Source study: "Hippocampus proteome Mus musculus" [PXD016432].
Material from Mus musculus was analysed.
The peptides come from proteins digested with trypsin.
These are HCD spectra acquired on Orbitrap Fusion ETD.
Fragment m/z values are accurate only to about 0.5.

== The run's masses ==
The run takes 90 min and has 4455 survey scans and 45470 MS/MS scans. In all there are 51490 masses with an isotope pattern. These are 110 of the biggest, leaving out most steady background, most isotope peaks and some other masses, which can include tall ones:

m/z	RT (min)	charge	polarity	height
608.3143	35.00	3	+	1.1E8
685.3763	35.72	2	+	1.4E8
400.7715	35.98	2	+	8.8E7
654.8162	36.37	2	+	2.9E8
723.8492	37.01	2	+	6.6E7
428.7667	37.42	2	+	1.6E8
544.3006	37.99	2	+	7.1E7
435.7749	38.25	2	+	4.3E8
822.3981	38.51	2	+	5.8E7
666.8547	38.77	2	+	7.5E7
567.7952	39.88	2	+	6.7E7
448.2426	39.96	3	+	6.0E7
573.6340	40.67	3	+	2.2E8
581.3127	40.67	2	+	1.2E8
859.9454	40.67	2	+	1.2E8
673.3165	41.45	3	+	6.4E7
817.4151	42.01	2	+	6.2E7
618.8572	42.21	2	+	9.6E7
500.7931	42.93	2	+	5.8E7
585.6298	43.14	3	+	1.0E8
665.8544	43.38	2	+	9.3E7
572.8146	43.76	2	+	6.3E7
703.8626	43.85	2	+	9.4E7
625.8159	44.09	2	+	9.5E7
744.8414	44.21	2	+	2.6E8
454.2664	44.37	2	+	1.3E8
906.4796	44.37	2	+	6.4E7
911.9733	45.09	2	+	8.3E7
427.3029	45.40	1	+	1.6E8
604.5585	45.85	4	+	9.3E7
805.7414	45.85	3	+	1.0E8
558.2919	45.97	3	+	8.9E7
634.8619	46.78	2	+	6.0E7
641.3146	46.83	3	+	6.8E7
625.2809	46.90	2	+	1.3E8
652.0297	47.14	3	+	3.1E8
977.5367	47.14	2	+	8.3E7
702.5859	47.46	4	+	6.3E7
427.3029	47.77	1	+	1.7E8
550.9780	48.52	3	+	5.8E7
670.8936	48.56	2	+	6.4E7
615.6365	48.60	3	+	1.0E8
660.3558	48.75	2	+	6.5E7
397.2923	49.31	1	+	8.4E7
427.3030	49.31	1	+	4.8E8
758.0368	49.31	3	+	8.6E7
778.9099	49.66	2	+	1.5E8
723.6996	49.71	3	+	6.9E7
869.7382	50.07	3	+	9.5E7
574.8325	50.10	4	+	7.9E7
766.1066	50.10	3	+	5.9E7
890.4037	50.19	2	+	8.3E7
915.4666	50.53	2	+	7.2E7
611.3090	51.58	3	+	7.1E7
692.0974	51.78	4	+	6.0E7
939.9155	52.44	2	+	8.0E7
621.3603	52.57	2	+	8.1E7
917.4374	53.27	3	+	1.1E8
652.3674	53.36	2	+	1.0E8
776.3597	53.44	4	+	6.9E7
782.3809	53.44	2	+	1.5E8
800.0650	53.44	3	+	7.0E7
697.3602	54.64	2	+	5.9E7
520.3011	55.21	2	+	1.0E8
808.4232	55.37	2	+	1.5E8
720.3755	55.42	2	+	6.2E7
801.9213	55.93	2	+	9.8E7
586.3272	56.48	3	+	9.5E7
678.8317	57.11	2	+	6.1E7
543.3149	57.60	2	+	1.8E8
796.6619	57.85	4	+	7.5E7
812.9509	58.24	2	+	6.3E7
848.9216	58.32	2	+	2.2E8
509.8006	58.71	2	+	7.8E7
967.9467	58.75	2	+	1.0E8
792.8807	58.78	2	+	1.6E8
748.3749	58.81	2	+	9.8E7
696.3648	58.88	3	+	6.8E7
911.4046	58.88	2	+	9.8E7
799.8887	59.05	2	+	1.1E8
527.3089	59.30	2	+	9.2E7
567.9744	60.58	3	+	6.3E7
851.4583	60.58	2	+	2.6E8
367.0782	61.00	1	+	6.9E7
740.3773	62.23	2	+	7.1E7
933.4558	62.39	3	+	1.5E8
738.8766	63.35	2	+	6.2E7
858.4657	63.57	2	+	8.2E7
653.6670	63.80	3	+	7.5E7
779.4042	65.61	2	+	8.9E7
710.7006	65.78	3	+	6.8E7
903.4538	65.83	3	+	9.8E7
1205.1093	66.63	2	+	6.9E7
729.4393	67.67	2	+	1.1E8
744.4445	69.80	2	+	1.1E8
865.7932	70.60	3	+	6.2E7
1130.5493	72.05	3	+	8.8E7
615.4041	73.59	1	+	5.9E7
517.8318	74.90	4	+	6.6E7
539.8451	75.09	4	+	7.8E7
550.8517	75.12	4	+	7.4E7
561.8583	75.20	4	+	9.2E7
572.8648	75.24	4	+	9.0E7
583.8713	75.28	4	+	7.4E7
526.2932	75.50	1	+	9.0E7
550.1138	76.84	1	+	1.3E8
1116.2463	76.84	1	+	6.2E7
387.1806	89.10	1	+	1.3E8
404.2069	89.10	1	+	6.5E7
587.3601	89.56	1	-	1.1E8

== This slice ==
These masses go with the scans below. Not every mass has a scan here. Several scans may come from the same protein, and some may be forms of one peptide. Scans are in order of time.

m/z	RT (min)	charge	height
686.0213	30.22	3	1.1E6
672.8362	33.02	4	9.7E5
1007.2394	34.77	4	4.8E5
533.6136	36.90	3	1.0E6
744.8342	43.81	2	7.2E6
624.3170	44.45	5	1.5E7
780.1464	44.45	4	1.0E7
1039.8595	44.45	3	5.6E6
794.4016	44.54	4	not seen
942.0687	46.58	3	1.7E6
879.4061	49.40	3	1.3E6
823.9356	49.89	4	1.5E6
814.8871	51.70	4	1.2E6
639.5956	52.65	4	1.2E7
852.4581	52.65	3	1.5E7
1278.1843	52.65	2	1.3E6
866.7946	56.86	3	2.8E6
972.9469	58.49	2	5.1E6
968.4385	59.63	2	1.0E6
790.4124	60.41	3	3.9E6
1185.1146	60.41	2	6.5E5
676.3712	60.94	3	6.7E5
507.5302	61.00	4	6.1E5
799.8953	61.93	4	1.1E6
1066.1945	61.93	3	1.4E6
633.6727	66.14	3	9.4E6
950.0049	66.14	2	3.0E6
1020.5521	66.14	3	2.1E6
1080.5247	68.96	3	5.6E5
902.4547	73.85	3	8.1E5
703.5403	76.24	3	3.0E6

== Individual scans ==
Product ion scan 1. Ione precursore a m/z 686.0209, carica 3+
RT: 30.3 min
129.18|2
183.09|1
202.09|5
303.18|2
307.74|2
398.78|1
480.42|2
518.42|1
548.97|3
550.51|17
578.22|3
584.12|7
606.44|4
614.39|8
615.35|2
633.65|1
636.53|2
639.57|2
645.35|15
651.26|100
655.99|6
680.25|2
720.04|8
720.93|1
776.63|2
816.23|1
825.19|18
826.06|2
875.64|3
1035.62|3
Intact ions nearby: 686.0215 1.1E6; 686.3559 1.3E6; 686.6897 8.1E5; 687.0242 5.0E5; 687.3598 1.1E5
Interpretation: SNTPIKVDGKDVM[+57.0215]PEVNR (outside chance); alternatively SNTPIKVD[+57.0215]GKDVMPEVNR (outside chance)
Same sequence; the site is what is uncertain.
Source protein: Glucose-6-phosphate isomerase (Gpi, P06745), if the peptide is right
Peak annotations (best match): 202.09 b2, 303.18 b3, 307.74 y5²⁺, 578.22 b11²⁺, 614.39 y5, 615.35 y5 iso1, 651.26 y17-H2O³⁺, 875.64 b16-H2O²⁺

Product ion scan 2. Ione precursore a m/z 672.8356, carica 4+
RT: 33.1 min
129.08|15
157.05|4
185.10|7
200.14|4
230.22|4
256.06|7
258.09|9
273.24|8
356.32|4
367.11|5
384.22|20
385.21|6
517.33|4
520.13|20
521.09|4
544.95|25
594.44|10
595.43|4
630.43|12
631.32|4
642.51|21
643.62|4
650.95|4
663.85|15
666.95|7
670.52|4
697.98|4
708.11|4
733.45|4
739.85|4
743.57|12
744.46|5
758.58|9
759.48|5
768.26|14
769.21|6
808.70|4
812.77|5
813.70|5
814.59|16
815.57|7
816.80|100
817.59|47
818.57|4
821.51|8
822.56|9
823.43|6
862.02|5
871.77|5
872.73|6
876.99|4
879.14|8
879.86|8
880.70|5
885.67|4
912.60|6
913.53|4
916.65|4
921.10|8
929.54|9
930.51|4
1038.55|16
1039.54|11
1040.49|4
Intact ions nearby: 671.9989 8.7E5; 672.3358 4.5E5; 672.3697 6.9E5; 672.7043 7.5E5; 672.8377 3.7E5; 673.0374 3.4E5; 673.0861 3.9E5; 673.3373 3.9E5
Interpretation: no peptide assigned

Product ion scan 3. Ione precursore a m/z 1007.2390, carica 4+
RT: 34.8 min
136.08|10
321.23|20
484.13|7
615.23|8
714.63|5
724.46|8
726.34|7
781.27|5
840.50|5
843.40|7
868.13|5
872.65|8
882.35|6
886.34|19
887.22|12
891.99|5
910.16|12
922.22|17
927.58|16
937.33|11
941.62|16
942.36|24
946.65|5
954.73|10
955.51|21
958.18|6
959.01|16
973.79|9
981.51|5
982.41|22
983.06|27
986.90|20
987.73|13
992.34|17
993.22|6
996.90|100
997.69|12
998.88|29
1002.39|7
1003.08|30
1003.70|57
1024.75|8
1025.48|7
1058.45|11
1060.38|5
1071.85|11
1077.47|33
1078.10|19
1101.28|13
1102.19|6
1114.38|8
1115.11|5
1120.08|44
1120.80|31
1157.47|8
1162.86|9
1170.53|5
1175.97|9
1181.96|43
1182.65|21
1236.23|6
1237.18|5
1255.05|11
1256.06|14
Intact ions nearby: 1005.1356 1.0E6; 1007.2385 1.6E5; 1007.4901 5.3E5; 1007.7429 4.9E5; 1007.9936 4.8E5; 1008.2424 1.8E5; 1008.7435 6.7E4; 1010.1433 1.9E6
Interpretation: [+43.0058]-GYGYGQGAGTLSTDKGESLGIKHEEAPGHRPTTNPNASK (favoured)
Source protein: Cysteine and glycine-rich protein 1 (Csrp1, P97315), if the peptide is right
Peak annotations: 136.08 imm Y, 321.23 b3, 484.13 b4, 724.46 y14²⁺, 726.34 b7, 781.27 y22³⁺, 922.22 y17²⁺, 927.58 a10, 937.33 b10-H2O, 955.51 b10, 958.18 y27³⁺, 1003.08 p-H2O⁴⁺, 1024.75 y29³⁺, 1058.45 y30³⁺, 1077.47 y31³⁺, 1101.28 y32³⁺, 1120.08 y33³⁺, 1181.96 y35³⁺, 1255.05 y37³⁺ or y24-H2O²⁺

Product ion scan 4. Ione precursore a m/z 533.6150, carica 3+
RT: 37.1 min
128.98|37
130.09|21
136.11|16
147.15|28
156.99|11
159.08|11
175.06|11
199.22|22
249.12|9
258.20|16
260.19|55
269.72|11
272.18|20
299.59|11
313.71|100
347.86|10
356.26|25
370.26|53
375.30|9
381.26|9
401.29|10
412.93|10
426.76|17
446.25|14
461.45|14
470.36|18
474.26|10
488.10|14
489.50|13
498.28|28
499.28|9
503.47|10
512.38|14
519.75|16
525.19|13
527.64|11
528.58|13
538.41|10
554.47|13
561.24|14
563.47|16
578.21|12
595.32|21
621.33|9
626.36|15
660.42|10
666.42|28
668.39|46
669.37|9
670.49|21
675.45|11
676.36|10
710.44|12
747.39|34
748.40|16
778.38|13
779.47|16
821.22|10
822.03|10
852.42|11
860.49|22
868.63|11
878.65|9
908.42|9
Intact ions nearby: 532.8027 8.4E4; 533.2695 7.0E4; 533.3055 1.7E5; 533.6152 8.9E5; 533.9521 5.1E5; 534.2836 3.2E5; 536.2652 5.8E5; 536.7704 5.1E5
Interpretation: M[+15.9949]RGHQLLSADVDIK (probable)
Source protein: Vesicle-fusing ATPase (Nsf, P46460)
Peak annotations: 128.98 y1-H2O, 147.15 y1, 260.19 y2, 313.71 b5²⁺, 370.26 b6²⁺, 375.30 y3, 426.76 b7²⁺, 461.45 b8-H2O²⁺, 470.36 b8²⁺, 474.26 y4, 498.28 b4, 499.28 b4 iso1, 527.64 p-H2O³⁺, 554.47 b10-H2O²⁺, 563.47 b10²⁺, 626.36 b5, 660.42 y6, 670.49 b12²⁺, 747.39 y7, 748.40 y7 iso1, 852.42 b7, 860.49 y8

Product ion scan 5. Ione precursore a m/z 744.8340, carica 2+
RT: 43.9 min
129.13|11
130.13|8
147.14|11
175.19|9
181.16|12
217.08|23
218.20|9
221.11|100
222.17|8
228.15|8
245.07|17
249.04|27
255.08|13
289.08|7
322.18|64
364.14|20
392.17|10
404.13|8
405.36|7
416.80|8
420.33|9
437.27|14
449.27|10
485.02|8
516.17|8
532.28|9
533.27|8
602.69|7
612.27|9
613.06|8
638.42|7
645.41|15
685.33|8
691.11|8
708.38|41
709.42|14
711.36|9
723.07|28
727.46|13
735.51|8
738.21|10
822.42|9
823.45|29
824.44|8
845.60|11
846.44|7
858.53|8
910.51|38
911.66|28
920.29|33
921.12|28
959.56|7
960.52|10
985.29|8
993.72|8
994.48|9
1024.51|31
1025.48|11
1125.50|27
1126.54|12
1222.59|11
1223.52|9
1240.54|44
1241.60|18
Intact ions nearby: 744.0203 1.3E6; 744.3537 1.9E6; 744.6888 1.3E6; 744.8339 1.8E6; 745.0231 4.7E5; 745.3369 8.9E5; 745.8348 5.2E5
Interpretation: TFDTNSDGTIDFR (secure)
Source protein: Neuron-specific calcium-binding protein hippocalcin (Hpca, P84075) (or a close relative)
Peak annotations: 175.19 y1, 221.11 a2, 249.04 b2, 322.18 y2, 364.14 b3, 437.27 y3, 532.28 y4-H2O, 638.42 a6, 685.33 y12-H2O²⁺, 708.38 y6, 709.42 y6 iso1, 823.45 y7, 824.44 y7 iso1, 910.51 y8, 911.66 y8 iso1, 1024.51 y9, 1025.48 y9 iso1, 1125.50 y10, 1126.54 y10 iso1, 1222.59 y11-H2O, 1240.54 y11, 1241.60 y11 iso1

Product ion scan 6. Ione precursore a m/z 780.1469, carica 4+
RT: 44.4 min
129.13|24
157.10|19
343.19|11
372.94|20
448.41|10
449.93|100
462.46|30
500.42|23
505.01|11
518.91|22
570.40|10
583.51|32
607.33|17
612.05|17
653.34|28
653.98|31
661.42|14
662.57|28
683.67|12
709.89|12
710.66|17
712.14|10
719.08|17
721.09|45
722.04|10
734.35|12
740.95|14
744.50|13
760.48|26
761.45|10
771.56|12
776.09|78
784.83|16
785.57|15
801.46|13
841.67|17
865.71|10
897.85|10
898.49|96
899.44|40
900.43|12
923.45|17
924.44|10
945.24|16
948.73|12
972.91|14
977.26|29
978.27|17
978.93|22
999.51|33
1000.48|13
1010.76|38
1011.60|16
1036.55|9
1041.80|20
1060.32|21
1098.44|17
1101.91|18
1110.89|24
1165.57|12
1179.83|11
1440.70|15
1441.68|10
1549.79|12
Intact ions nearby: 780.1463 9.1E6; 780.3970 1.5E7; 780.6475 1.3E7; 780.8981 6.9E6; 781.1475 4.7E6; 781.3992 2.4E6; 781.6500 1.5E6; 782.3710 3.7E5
Interpretation: ALSDHHVYLEGTLLKPNMVTPGHAC[+57.0215]TQK (secure)
Source protein: Fructose-bisphosphate aldolase A (Aldoa, P05064)
Peak annotations: 129.13 y1-H2O, 157.10 a2, 372.94 y6²⁺, 449.93 y8²⁺, 462.46 b8²⁺, 500.42 y9²⁺, 518.91 b9²⁺, 583.51 b10²⁺, 607.33 y5, 612.05 b11²⁺, 661.42 b6, 662.57 b12²⁺, 719.08 b13²⁺, 721.09 y13²⁺, 740.95 b20³⁺, 744.50 y6, 760.48 b7, 761.45 b7 iso1, 784.83 y14²⁺, 801.46 y7, 841.67 y15²⁺, 865.71 y23³⁺, 897.85 y16²⁺, 898.49 y8, 899.44 y8 iso1, 923.45 b8, 924.44 b8 iso1, 945.24 b17²⁺, 948.73 y17²⁺ or b26³⁺, 977.26 y18²⁺, 978.93 y26³⁺, 999.51 y9, 1000.48 y9 iso1, 1010.76 b18²⁺, 1036.55 b9, 1041.80 y19²⁺, 1060.32 b19²⁺, 1098.44 y10 or y20²⁺, 1110.89 b20²⁺, 1165.57 b10, 1179.83 y21²⁺, 1440.70 y13, 1441.68 y13 iso1, 1549.79 b14

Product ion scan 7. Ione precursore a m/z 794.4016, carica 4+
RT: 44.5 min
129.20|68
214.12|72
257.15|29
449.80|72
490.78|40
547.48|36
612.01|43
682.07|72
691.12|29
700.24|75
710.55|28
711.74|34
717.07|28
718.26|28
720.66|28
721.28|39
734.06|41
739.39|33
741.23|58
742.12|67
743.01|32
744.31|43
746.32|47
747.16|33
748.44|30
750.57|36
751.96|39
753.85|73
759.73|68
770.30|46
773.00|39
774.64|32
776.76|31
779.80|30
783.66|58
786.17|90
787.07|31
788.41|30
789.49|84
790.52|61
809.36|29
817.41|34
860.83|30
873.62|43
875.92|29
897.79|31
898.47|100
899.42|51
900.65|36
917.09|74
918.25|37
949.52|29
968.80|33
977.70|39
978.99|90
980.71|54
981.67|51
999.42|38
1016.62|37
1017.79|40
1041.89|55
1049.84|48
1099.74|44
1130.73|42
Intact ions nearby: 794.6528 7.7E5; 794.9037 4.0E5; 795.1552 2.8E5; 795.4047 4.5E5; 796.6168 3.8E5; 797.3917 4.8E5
Interpretation: no peptide assigned

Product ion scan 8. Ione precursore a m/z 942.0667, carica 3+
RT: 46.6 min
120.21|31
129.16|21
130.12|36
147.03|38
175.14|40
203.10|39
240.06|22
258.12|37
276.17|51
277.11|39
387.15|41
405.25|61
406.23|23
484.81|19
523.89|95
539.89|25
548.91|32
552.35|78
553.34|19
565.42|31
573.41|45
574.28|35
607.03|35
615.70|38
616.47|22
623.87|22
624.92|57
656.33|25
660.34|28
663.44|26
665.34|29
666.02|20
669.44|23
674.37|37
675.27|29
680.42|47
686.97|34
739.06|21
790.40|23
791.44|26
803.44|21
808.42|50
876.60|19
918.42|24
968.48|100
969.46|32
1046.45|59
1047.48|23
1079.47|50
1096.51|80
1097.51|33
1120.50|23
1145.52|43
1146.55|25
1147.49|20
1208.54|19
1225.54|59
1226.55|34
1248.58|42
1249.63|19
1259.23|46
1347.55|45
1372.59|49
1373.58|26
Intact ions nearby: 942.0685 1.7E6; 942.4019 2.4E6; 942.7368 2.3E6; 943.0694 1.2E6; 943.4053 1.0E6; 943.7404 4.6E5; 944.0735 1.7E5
Interpretation: TTPQYMEGM[+57.0215]EQVFEQC[+57.0215]QQFEEK (outside chance); alternatively TTPQYM[+57.0215]EGMEQVFEQC[+57.0215]QQFEEK (outside chance); alternatively TTPQYMEGME[+57.0215]QVFEQC[+57.0215]QQFEEK (outside chance); alternatively TTPQYME[+57.0215]GMEQVFEQC[+57.0215]QQFEEK (outside chance)
Same sequence; the site is what is uncertain.
Source protein: Protein kinase C and casein kinase substrate in neurons protein 1 (Pacsin1, Q61644), if the peptide is right
Peak annotations (best match): 120.21 imm F, 129.16 y1-H2O, 147.03 y1, 175.14 a2, 203.10 b2, 276.17 y2, 405.25 y3, 406.23 y3 iso1, 484.81 y7²⁺, 548.91 y8²⁺ or b9²⁺, 552.35 y4, 553.34 y4 iso1, 680.42 y5, 686.97 y10²⁺, 790.40 y6-H2O, 808.42 y6, 968.48 y7, 969.46 y7 iso1, 1079.47 b9-NH3 or y8-NH3, 1096.51 y8 or b9, 1208.54 b10-NH3 or y9-NH3, 1225.54 y9 or b10, 1372.59 y10, 1373.58 y10 iso1

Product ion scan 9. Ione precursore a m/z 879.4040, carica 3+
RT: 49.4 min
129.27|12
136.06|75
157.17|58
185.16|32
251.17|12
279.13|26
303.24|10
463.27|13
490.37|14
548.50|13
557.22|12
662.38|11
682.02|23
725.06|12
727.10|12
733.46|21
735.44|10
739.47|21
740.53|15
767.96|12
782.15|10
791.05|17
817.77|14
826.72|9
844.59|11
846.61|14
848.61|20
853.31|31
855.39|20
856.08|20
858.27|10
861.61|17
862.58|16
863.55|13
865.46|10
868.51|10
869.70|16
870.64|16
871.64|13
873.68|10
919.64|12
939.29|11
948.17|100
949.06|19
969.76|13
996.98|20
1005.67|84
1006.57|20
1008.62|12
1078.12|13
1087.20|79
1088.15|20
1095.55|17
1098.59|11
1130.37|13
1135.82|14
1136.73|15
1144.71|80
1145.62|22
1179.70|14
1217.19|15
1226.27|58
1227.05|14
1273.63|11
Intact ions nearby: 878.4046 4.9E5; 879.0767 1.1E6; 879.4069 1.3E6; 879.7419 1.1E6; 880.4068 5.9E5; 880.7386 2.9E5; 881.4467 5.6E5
Interpretation: ALYDYDGQEQDELSFKAGDELTK picked at isotope +1 (uncertain); alternatively ALYDYDGQ[+0.9840]EQDELSFKAGDELTK (outside chance); alternatively ALYDYDGQEQ[+0.9840]DELSFKAGDELTK (outside chance)
Source protein: Protein kinase C and casein kinase substrate in neurons protein 1 (Pacsin1, Q61644)
Peak annotations (best match): 136.06 imm Y, 157.17 a2, 185.16 b2, 303.24 y5²⁺, 463.27 b4, 490.37 y4, 548.50 y10²⁺, 662.38 y6, 727.10 y13²⁺, 733.46 y7, 791.05 y14²⁺, 844.59 y8-NH3, 855.39 y15²⁺, 861.61 y8, 919.64 y16²⁺, 948.17 y17²⁺, 1005.67 y18²⁺, 1008.62 y9, 1087.20 y19²⁺, 1095.55 y10, 1144.71 y20²⁺, 1226.27 y21²⁺

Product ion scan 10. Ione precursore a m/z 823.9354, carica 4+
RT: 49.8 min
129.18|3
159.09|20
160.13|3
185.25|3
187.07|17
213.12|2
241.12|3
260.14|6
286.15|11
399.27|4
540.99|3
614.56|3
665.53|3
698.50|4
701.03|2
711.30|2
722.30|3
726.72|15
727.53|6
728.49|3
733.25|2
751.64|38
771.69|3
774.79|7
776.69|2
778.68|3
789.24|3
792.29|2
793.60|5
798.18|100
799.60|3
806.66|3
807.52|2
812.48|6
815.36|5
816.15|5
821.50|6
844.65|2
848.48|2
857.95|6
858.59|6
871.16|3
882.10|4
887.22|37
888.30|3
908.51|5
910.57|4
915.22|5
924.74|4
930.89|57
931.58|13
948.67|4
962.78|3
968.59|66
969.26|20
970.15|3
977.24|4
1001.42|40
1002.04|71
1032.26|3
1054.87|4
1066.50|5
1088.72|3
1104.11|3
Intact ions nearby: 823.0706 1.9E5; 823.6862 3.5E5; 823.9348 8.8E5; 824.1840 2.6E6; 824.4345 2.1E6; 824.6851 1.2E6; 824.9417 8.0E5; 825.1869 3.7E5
Interpretation: none found

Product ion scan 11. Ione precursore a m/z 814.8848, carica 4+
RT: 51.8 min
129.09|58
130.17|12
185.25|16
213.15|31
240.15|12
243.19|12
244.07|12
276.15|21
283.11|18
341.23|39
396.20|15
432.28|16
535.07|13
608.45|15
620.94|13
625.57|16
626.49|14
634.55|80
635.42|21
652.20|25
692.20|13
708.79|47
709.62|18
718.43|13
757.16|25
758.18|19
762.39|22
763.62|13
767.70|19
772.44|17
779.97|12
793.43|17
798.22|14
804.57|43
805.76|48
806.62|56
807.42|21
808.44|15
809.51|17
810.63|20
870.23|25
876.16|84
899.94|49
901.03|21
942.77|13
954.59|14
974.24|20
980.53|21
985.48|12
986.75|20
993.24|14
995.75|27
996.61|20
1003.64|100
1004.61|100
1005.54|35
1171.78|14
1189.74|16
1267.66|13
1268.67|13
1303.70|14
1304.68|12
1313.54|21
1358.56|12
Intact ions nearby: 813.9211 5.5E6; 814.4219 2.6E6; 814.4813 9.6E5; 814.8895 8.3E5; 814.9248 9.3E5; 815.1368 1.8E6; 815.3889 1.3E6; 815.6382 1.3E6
Interpretation: [+43.0058]-FKLEAPDADELPRSDFDPGQDTYQHPPK (uncertain)
Source protein: Aconitate hydratase, mitochondrial (Aco2, Q99KI0), if the peptide is right
Peak annotations: 129.09 y1-H2O, 244.07 y2, 341.23 y3, 432.28 b3, 634.55 y11²⁺, 806.62 b14²⁺, 810.63 p-H2O⁴⁺, 876.16 y23³⁺, 942.77 y25³⁺, 985.48 y8, 993.24 y17²⁺, 995.75 b17²⁺, 1171.78 y20²⁺, 1267.66 y11, 1313.54 y23²⁺

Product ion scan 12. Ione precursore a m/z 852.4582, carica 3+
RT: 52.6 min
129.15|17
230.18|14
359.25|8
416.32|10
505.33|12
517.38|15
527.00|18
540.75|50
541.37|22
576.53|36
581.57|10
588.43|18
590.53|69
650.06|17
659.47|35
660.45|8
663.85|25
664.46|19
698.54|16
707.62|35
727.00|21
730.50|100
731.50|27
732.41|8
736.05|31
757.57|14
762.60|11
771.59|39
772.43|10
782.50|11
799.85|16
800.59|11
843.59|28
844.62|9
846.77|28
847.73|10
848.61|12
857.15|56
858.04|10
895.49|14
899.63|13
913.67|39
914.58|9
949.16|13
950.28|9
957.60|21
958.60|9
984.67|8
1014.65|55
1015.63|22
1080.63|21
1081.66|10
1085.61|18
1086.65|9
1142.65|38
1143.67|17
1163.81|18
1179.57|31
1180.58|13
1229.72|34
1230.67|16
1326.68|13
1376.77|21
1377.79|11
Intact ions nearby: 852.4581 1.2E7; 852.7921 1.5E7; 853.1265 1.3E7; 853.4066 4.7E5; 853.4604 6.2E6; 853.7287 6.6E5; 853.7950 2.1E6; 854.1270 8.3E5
Interpretation: TKEQASHLGGAVFSGAGNIAAATGLVK (secure)
Source protein: Beta-synuclein (Sncb, Q91ZZ3)
Peak annotations: 129.15 y1-H2O, 230.18 b2, 359.25 b3 or y3, 416.32 y4, 505.33 b10²⁺, 517.38 y5, 540.75 b11²⁺, 588.43 y6, 590.53 b12²⁺, 659.47 y7, 660.45 y7 iso1, 663.85 b13²⁺, 698.54 b14-H2O²⁺, 707.62 b14²⁺, 730.50 y8, 731.50 y8 iso1, 736.05 b15²⁺, 762.60 b16-H2O²⁺, 771.59 b16²⁺, 782.50 b7, 799.85 b17²⁺, 843.59 y9, 844.62 y9 iso1, 846.77 p-H2O³⁺, 857.15 b18²⁺, 895.49 b8, 913.67 b19²⁺, 949.16 b20²⁺, 957.60 y10, 958.60 y10 iso1, 984.67 b21²⁺, 1014.65 y11, 1015.63 y11 iso1, 1080.63 b11, 1081.66 b11 iso1, 1085.61 y12, 1086.65 y12 iso1, 1142.65 y13, 1143.67 y13 iso1, 1163.81 y25²⁺, 1179.57 b12, 1180.58 b12 iso1, 1229.72 y14, 1230.67 y14 iso1, 1326.68 b13, 1376.77 y15, 1377.79 y15 iso1

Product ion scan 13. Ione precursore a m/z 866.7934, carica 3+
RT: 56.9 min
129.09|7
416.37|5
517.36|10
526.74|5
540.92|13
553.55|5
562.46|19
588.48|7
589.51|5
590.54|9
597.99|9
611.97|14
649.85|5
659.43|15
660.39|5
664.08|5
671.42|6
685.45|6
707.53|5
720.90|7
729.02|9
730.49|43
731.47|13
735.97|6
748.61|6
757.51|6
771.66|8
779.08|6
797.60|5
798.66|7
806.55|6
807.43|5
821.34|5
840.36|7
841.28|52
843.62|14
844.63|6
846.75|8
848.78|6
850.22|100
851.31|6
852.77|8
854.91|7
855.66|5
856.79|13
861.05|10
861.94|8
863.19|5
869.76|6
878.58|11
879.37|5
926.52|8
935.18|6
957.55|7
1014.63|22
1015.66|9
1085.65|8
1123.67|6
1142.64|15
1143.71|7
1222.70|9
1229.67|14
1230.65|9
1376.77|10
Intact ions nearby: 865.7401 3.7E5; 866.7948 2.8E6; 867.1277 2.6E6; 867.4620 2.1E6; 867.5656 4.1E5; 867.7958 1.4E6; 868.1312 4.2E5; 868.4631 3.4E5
Interpretation: [+43.0058]-TKEQASHLGGAVFSGAGNIAAATGLVK (uncertain)
Source protein: Beta-synuclein (Sncb, Q91ZZ3), if the peptide is right
Peak annotations: 129.09 y1-H2O, 416.37 y4, 517.36 y5, 526.74 b10²⁺, 562.46 b11²⁺, 588.48 y6, 611.97 b12²⁺, 659.43 y7, 685.45 b13²⁺, 729.02 b14²⁺, 730.49 y8, 731.47 y8 iso1, 757.51 b15²⁺, 821.34 b17²⁺, 843.62 y9, 844.63 y9 iso1, 861.05 p-H2O³⁺, 878.58 b18²⁺ or y20-H2O²⁺, 935.18 b19²⁺, 957.55 y10, 1014.63 y11, 1015.66 y11 iso1, 1085.65 y12, 1123.67 b11, 1142.64 y13, 1143.71 y13 iso1, 1222.70 b12, 1229.67 y14, 1230.65 y14 iso1, 1376.77 y15

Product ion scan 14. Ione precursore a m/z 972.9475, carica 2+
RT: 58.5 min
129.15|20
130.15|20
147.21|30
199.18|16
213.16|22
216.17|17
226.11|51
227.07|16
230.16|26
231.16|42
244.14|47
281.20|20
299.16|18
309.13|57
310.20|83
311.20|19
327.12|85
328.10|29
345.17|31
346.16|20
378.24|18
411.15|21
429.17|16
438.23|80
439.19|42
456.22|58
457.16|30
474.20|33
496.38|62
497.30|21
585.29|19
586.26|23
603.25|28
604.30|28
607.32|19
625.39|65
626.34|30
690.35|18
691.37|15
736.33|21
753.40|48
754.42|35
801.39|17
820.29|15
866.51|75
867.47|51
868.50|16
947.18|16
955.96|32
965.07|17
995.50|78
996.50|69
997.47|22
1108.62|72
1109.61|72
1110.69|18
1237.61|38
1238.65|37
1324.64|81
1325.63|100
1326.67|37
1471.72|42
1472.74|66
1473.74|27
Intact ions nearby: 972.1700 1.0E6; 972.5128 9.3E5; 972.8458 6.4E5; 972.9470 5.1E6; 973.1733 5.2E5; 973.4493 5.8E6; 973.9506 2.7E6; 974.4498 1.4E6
Interpretation: ENTEFSELELQEWYK (secure)
Source protein: Neuron-specific calcium-binding protein hippocalcin (Hpca, P84075)
Peak annotations: 129.15 y1-H2O, 147.21 y1, 216.17 a2, 226.11 b2-H2O, 244.14 b2, 310.20 y2, 327.12 b3-H2O, 345.17 b3, 456.22 b4-H2O, 474.20 b4, 496.38 y3, 497.30 y3 iso1, 603.25 b5-H2O, 607.32 y4-H2O, 625.39 y4, 626.34 y4 iso1, 690.35 b6-H2O, 736.33 y5-NH3 or y11²⁺, 753.40 y5, 820.29 b7-NH3, 866.51 y6, 867.47 y6 iso1, 995.50 y7, 1108.62 y8, 1237.61 y9, 1238.65 y9 iso1, 1324.64 y10, 1471.72 y11

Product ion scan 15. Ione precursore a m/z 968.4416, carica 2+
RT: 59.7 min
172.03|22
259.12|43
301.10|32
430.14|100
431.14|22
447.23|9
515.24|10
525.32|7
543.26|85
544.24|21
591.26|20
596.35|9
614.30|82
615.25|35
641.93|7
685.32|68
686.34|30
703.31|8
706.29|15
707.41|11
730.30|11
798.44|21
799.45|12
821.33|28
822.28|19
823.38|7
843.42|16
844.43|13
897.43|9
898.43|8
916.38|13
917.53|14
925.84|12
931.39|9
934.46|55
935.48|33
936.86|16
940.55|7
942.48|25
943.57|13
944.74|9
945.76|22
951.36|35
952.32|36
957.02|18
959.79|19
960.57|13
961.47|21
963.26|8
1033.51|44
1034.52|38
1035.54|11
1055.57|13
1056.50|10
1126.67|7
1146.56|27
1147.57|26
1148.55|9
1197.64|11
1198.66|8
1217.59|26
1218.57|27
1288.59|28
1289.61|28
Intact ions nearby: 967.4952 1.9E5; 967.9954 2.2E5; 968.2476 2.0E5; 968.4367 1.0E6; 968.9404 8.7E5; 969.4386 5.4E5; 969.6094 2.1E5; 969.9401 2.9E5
Interpretation: GDSRQTEPEQC[+57.0215]LATSEK (uncertain)
Source protein: StAR-related lipid transfer protein 8 (Stard8, Q8K031), if the peptide is right
Peak annotations: 259.12 y2-NH3, 447.23 y4-NH3, 843.42 a8, 1288.59 b11, 1289.61 b11 iso1

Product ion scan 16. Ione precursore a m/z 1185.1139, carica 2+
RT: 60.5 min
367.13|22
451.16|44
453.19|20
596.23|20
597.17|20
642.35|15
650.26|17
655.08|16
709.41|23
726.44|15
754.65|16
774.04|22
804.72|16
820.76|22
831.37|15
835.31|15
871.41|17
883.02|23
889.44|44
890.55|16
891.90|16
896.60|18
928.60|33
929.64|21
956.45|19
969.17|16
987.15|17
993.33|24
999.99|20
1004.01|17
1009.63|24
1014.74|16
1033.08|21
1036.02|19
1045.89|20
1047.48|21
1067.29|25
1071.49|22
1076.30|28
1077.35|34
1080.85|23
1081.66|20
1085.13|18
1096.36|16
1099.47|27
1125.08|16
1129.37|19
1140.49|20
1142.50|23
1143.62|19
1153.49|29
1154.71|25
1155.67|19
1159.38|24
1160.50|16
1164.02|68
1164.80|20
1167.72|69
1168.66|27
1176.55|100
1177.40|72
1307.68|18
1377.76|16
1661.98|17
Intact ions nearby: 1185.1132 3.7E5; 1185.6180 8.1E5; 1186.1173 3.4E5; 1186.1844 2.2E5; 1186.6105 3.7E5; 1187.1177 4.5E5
Compared with scan 12, the neutral mass is about 186.14 Da lighter. Shared peaks include scan 12's y13. Moved by the same mass: that scan's b7 to 596.23 (b5 here), b8 to 709.41 (b6 here), b12 to 993.33 (b10 here), b13 to 1140.49 (b11 here).
Interpretation: [+43.0058]-EQASHLGGAVFSGAGNIAAATGLVK (probable)
Source protein: Beta-synuclein (Sncb, Q91ZZ3)
Peak annotations: 596.23 b5, 642.35 y7-NH3, 709.41 b6, 774.04 y17²⁺, 993.33 b10, 1140.49 b11, 1142.50 y13, 1143.62 y13 iso1

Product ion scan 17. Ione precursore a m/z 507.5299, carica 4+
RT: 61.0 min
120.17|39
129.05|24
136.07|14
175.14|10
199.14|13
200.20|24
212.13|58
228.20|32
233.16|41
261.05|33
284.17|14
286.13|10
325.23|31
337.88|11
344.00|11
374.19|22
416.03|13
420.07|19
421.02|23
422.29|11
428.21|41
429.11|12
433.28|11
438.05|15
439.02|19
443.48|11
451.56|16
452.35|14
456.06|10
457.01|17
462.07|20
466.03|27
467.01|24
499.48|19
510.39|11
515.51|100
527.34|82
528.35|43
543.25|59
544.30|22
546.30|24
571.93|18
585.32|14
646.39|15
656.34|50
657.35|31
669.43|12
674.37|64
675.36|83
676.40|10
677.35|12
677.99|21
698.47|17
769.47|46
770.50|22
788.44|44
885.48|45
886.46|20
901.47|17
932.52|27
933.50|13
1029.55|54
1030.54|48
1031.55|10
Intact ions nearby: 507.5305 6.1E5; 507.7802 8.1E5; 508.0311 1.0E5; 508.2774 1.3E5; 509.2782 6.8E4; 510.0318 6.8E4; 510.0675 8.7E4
Interpretation: KLGLDFPNLPYLIDGSHK (secure)
Source protein: Glutathione S-transferase Mu 1 (Gstm1, P10649) (or a close relative)
Peak annotations: 120.17 imm F, 136.07 imm Y, 284.17 y2, 337.88 b6²⁺, 428.21 y4, 429.11 y4 iso1, 443.48 b8²⁺, 515.51 y9²⁺, 527.34 b5, 543.25 y5, 544.30 y5 iso1, 571.93 y10²⁺, 646.39 a6, 656.34 y6, 674.37 b6, 677.35 y12²⁺ or b12-H2O²⁺, 769.47 y7, 770.50 y7 iso1, 885.48 b8, 886.46 b8 iso1, 932.52 y8, 933.50 y8 iso1, 1029.55 y9

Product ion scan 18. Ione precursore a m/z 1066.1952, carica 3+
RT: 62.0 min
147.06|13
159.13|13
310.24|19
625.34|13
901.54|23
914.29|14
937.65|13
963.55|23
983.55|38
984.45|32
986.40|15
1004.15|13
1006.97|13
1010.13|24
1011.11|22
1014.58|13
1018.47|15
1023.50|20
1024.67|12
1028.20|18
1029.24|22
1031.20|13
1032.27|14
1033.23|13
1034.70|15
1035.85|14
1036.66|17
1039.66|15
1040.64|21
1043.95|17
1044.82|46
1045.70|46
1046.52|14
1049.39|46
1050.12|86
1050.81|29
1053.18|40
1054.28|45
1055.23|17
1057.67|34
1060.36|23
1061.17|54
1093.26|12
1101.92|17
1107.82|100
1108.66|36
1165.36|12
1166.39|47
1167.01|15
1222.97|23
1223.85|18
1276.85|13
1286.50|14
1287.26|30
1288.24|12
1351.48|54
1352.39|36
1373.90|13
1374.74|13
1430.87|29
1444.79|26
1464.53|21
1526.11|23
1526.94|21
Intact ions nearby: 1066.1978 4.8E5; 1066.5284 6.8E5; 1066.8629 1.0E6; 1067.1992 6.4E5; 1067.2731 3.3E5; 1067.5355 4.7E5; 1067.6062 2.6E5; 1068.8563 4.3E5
Relative to scan 14, the neutral mass is about 1251.68 Da heavier. The peaks in common include that scan's y1, y2 and y4.
Interpretation: LRPEMLQDLRENTEFSELELQEWYK (secure)
Source protein: Neuron-specific calcium-binding protein hippocalcin (Hpca, P84075)
Peak annotations: 147.06 y1, 159.13 imm W, 310.24 y2, 625.34 y4, 901.54 y21³⁺ or b22³⁺, 983.55 b8, 1044.82 b17²⁺, 1050.81 y16²⁺, 1060.36 p-H2O³⁺, 1101.92 b18²⁺, 1107.82 y17²⁺, 1165.36 y18²⁺, 1166.39 b19²⁺, 1222.97 b20²⁺, 1276.85 y20-H2O²⁺, 1286.50 b21²⁺, 1351.48 y21²⁺ or b22²⁺, 1464.53 y23²⁺, 1526.11 b24²⁺

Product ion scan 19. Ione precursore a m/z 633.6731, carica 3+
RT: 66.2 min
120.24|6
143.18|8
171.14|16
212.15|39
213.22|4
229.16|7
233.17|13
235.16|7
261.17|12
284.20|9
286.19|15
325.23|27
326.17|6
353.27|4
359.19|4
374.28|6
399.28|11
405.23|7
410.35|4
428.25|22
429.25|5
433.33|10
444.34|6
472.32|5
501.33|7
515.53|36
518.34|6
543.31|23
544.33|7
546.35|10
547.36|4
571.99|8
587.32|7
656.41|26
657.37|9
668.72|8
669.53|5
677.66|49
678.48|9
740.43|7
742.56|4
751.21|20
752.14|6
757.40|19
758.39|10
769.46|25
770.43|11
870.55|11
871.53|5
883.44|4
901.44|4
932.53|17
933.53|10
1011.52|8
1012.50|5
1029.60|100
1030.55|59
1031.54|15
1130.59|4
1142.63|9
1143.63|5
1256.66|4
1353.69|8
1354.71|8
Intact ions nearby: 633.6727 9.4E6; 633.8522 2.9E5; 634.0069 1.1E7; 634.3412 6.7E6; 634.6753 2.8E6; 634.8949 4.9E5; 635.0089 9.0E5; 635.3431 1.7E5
Compared with scan 17, the neutral mass is about 128.09 Da lighter. Recurring here: that scan's y4, y5, y6, y7, y8, y9, y9²⁺ and y10²⁺. Shifted by that mass: scan 17's b5 to 399.28 (b4 here), b6 to 546.35 (b5 here), b8 to 757.40 (b7 here).
Interpretation: LGLDFPNLPYLIDGSHK (secure)
Source protein: Glutathione S-transferase Mu 1 (Gstm1, P10649) (or a close relative)
Peak annotations: 120.24 imm F, 143.18 a2, 171.14 b2, 284.20 y2 or b3, 353.27 y3-H2O, 399.28 b4, 410.35 y4-H2O, 428.25 y4, 429.25 y4 iso1, 515.53 y9²⁺, 518.34 a5, 543.31 y5, 544.33 y5 iso1, 546.35 b5, 547.36 b5 iso1, 571.99 y10²⁺, 656.41 y6, 657.37 y6 iso1, 677.66 y12²⁺, 740.43 b7-NH3, 751.21 y13²⁺, 757.40 b7, 758.39 b7 iso1, 769.46 y7, 770.43 y7 iso1, 870.55 b8, 871.53 b8 iso1, 932.53 y8, 933.53 y8 iso1, 1029.60 y9, 1030.55 y9 iso1, 1130.59 b10, 1142.63 y10, 1143.63 y10 iso1, 1256.66 y11, 1353.69 y12, 1354.71 y12 iso1

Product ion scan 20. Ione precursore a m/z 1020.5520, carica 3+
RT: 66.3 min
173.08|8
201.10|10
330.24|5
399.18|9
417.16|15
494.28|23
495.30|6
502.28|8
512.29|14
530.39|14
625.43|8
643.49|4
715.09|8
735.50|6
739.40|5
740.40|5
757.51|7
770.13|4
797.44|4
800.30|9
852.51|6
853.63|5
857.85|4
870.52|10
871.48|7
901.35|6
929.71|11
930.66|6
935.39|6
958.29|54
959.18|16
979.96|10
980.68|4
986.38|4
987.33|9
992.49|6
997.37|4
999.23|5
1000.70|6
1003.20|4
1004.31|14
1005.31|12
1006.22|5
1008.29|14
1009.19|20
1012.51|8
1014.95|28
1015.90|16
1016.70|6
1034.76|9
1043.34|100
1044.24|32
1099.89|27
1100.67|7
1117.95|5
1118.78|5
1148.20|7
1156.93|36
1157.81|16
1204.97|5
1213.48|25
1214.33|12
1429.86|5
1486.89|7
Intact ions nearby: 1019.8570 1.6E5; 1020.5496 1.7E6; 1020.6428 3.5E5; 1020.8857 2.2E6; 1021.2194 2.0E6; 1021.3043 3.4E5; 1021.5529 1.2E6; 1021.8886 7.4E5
Interpretation: SITDIINIGIGGSDLGPLM[+57.0215]VTEALKPYSK (outside chance)
Source protein: Glucose-6-phosphate isomerase (Gpi, P06745), if the peptide is right
Peak annotations: 173.08 a2, 201.10 b2, 399.18 b4-H2O, 417.16 b4, 494.28 y4, 495.30 y4 iso1, 502.28 a5, 512.29 b5-H2O, 530.39 b5, 625.43 b6-H2O, 643.49 b6, 739.40 b7-H2O, 740.40 b7-NH3, 757.51 b7, 870.52 b8, 871.48 b8 iso1, 935.39 y8, 1012.51 b20²⁺, 1014.95 p-H2O³⁺, 1486.89 y28²⁺

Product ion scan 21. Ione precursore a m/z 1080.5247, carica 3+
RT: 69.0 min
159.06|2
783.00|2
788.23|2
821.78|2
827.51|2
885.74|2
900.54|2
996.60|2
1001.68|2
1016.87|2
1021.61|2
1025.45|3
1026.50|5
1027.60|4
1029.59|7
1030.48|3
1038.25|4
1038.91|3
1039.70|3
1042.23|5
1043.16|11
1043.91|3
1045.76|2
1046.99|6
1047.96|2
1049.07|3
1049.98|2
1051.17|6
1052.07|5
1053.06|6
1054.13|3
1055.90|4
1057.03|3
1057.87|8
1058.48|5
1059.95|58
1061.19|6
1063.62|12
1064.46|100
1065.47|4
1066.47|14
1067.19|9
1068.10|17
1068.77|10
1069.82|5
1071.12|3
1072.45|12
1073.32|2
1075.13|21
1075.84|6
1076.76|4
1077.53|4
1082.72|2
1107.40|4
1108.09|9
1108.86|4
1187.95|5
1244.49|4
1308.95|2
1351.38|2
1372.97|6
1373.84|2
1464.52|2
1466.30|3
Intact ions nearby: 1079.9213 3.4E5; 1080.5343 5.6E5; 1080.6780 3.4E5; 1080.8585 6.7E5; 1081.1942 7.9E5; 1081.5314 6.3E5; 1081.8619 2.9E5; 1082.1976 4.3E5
Interpretation: unassigned

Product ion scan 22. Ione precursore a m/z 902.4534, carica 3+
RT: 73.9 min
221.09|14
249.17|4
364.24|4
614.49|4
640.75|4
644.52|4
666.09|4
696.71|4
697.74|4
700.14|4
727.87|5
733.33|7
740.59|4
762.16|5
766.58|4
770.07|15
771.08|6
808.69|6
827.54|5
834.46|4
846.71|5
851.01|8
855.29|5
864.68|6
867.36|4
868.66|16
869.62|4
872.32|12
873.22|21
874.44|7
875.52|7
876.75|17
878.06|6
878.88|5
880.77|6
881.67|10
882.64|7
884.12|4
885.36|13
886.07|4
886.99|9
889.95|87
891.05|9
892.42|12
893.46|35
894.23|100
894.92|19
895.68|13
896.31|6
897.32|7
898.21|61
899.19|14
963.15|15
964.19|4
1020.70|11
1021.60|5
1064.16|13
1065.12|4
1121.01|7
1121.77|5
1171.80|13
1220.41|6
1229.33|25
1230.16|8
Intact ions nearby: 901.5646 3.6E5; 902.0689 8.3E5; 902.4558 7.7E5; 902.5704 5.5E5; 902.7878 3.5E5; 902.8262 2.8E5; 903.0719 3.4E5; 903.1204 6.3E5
Interpretation: TFDTNSDGTIDFREFIIALSVTSR (secure)
Source protein: Neuron-specific calcium-binding protein hippocalcin (Hpca, P84075) (or a close relative)
Peak annotations: 221.09 a2, 249.17 b2, 364.24 b3, 733.33 y7, 770.07 y13²⁺, 827.54 y14²⁺, 884.12 y15²⁺, 963.15 y17²⁺, 1020.70 y18²⁺, 1064.16 y19²⁺, 1121.01 y20²⁺, 1171.80 y21²⁺, 1229.33 y22²⁺

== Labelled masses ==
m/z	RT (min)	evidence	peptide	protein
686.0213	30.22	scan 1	SNTPIKVDGKDVM[+57.0215]PEVNR (only a guess)	Gpi, if the peptide is right
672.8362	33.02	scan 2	unknown	-
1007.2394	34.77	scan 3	[+43.0058]-GYGYGQGAGTLSTDKGESLGIKHEEAPGHRPTTNPNASK (uncertain)	Csrp1, if the peptide is right
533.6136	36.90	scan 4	M[+15.9949]RGHQLLSADVDIK	Nsf
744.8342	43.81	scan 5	TFDTNSDGTIDFR	Hpca (or a close relative)
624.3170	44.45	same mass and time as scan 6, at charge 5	ALSDHHVYLEGTLLKPNMVTPGHAC[+57.0215]TQK	Aldoa
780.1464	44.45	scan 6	ALSDHHVYLEGTLLKPNMVTPGHAC[+57.0215]TQK	Aldoa
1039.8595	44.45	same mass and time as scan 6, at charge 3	ALSDHHVYLEGTLLKPNMVTPGHAC[+57.0215]TQK	Aldoa
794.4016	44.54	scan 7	unknown	-
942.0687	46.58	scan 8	TTPQYMEGM[+57.0215]EQVFEQC[+57.0215]QQFEEK (only a guess)	Pacsin1, if the peptide is right
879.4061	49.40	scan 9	ALYDYDGQEQDELSFKAGDELTK picked at isotope +1 (modification uncertain)	Pacsin1
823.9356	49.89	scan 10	unknown	-
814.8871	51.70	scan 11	[+43.0058]-FKLEAPDADELPRSDFDPGQDTYQHPPK (uncertain)	Aco2, if the peptide is right
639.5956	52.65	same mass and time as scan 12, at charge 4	TKEQASHLGGAVFSGAGNIAAATGLVK	Sncb
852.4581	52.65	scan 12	TKEQASHLGGAVFSGAGNIAAATGLVK	Sncb
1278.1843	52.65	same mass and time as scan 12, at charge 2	TKEQASHLGGAVFSGAGNIAAATGLVK	Sncb
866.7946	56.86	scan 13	[+43.0058]-TKEQASHLGGAVFSGAGNIAAATGLVK (only a guess)	Sncb, if the peptide is right
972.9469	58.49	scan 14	ENTEFSELELQEWYK	Hpca
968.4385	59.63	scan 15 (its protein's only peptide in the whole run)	GDSRQTEPEQC[+57.0215]LATSEK (uncertain)	Stard8, if the peptide is right (rests on one peptide)
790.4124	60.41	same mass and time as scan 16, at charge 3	[+43.0058]-EQASHLGGAVFSGAGNIAAATGLVK	Sncb
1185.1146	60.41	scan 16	[+43.0058]-EQASHLGGAVFSGAGNIAAATGLVK	Sncb
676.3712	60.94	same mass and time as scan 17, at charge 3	KLGLDFPNLPYLIDGSHK	Gstm1 (or a close relative)
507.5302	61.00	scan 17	KLGLDFPNLPYLIDGSHK	Gstm1 (or a close relative)
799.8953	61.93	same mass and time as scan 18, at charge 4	LRPEMLQDLRENTEFSELELQEWYK	Hpca
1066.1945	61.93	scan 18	LRPEMLQDLRENTEFSELELQEWYK	Hpca
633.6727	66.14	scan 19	LGLDFPNLPYLIDGSHK	Gstm1 (or a close relative)
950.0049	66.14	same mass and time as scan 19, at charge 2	LGLDFPNLPYLIDGSHK	Gstm1 (or a close relative)
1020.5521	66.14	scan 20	SITDIINIGIGGSDLGPLM[+57.0215]VTEALKPYSK (only a guess)	Gpi, if the peptide is right
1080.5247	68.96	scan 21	unknown	-
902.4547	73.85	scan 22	TFDTNSDGTIDFREFIIALSVTSR	Hpca (or a close relative)
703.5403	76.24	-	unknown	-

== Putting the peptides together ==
- Scans 5, 14, 18 and 22: 4 peptides of Neuron-specific calcium-binding protein hippocalcin (Hpca, P84075). These scans cover residues 8-32 and 71-94 of its 193 residues. 2 of the peptides could also come from a close relative.
- Scans 12 and 16: 2 peptides of Beta-synuclein (Sncb, Q91ZZ3). These scans cover residues 58-84 of its 133 residues. Scan 13 may belong here too.
- Scans 17 and 19: 2 peptides of Glutathione S-transferase Mu 1 (Gstm1, P10649). These scans cover residues 52-69 of its 218 residues. Each could also come from a close relative.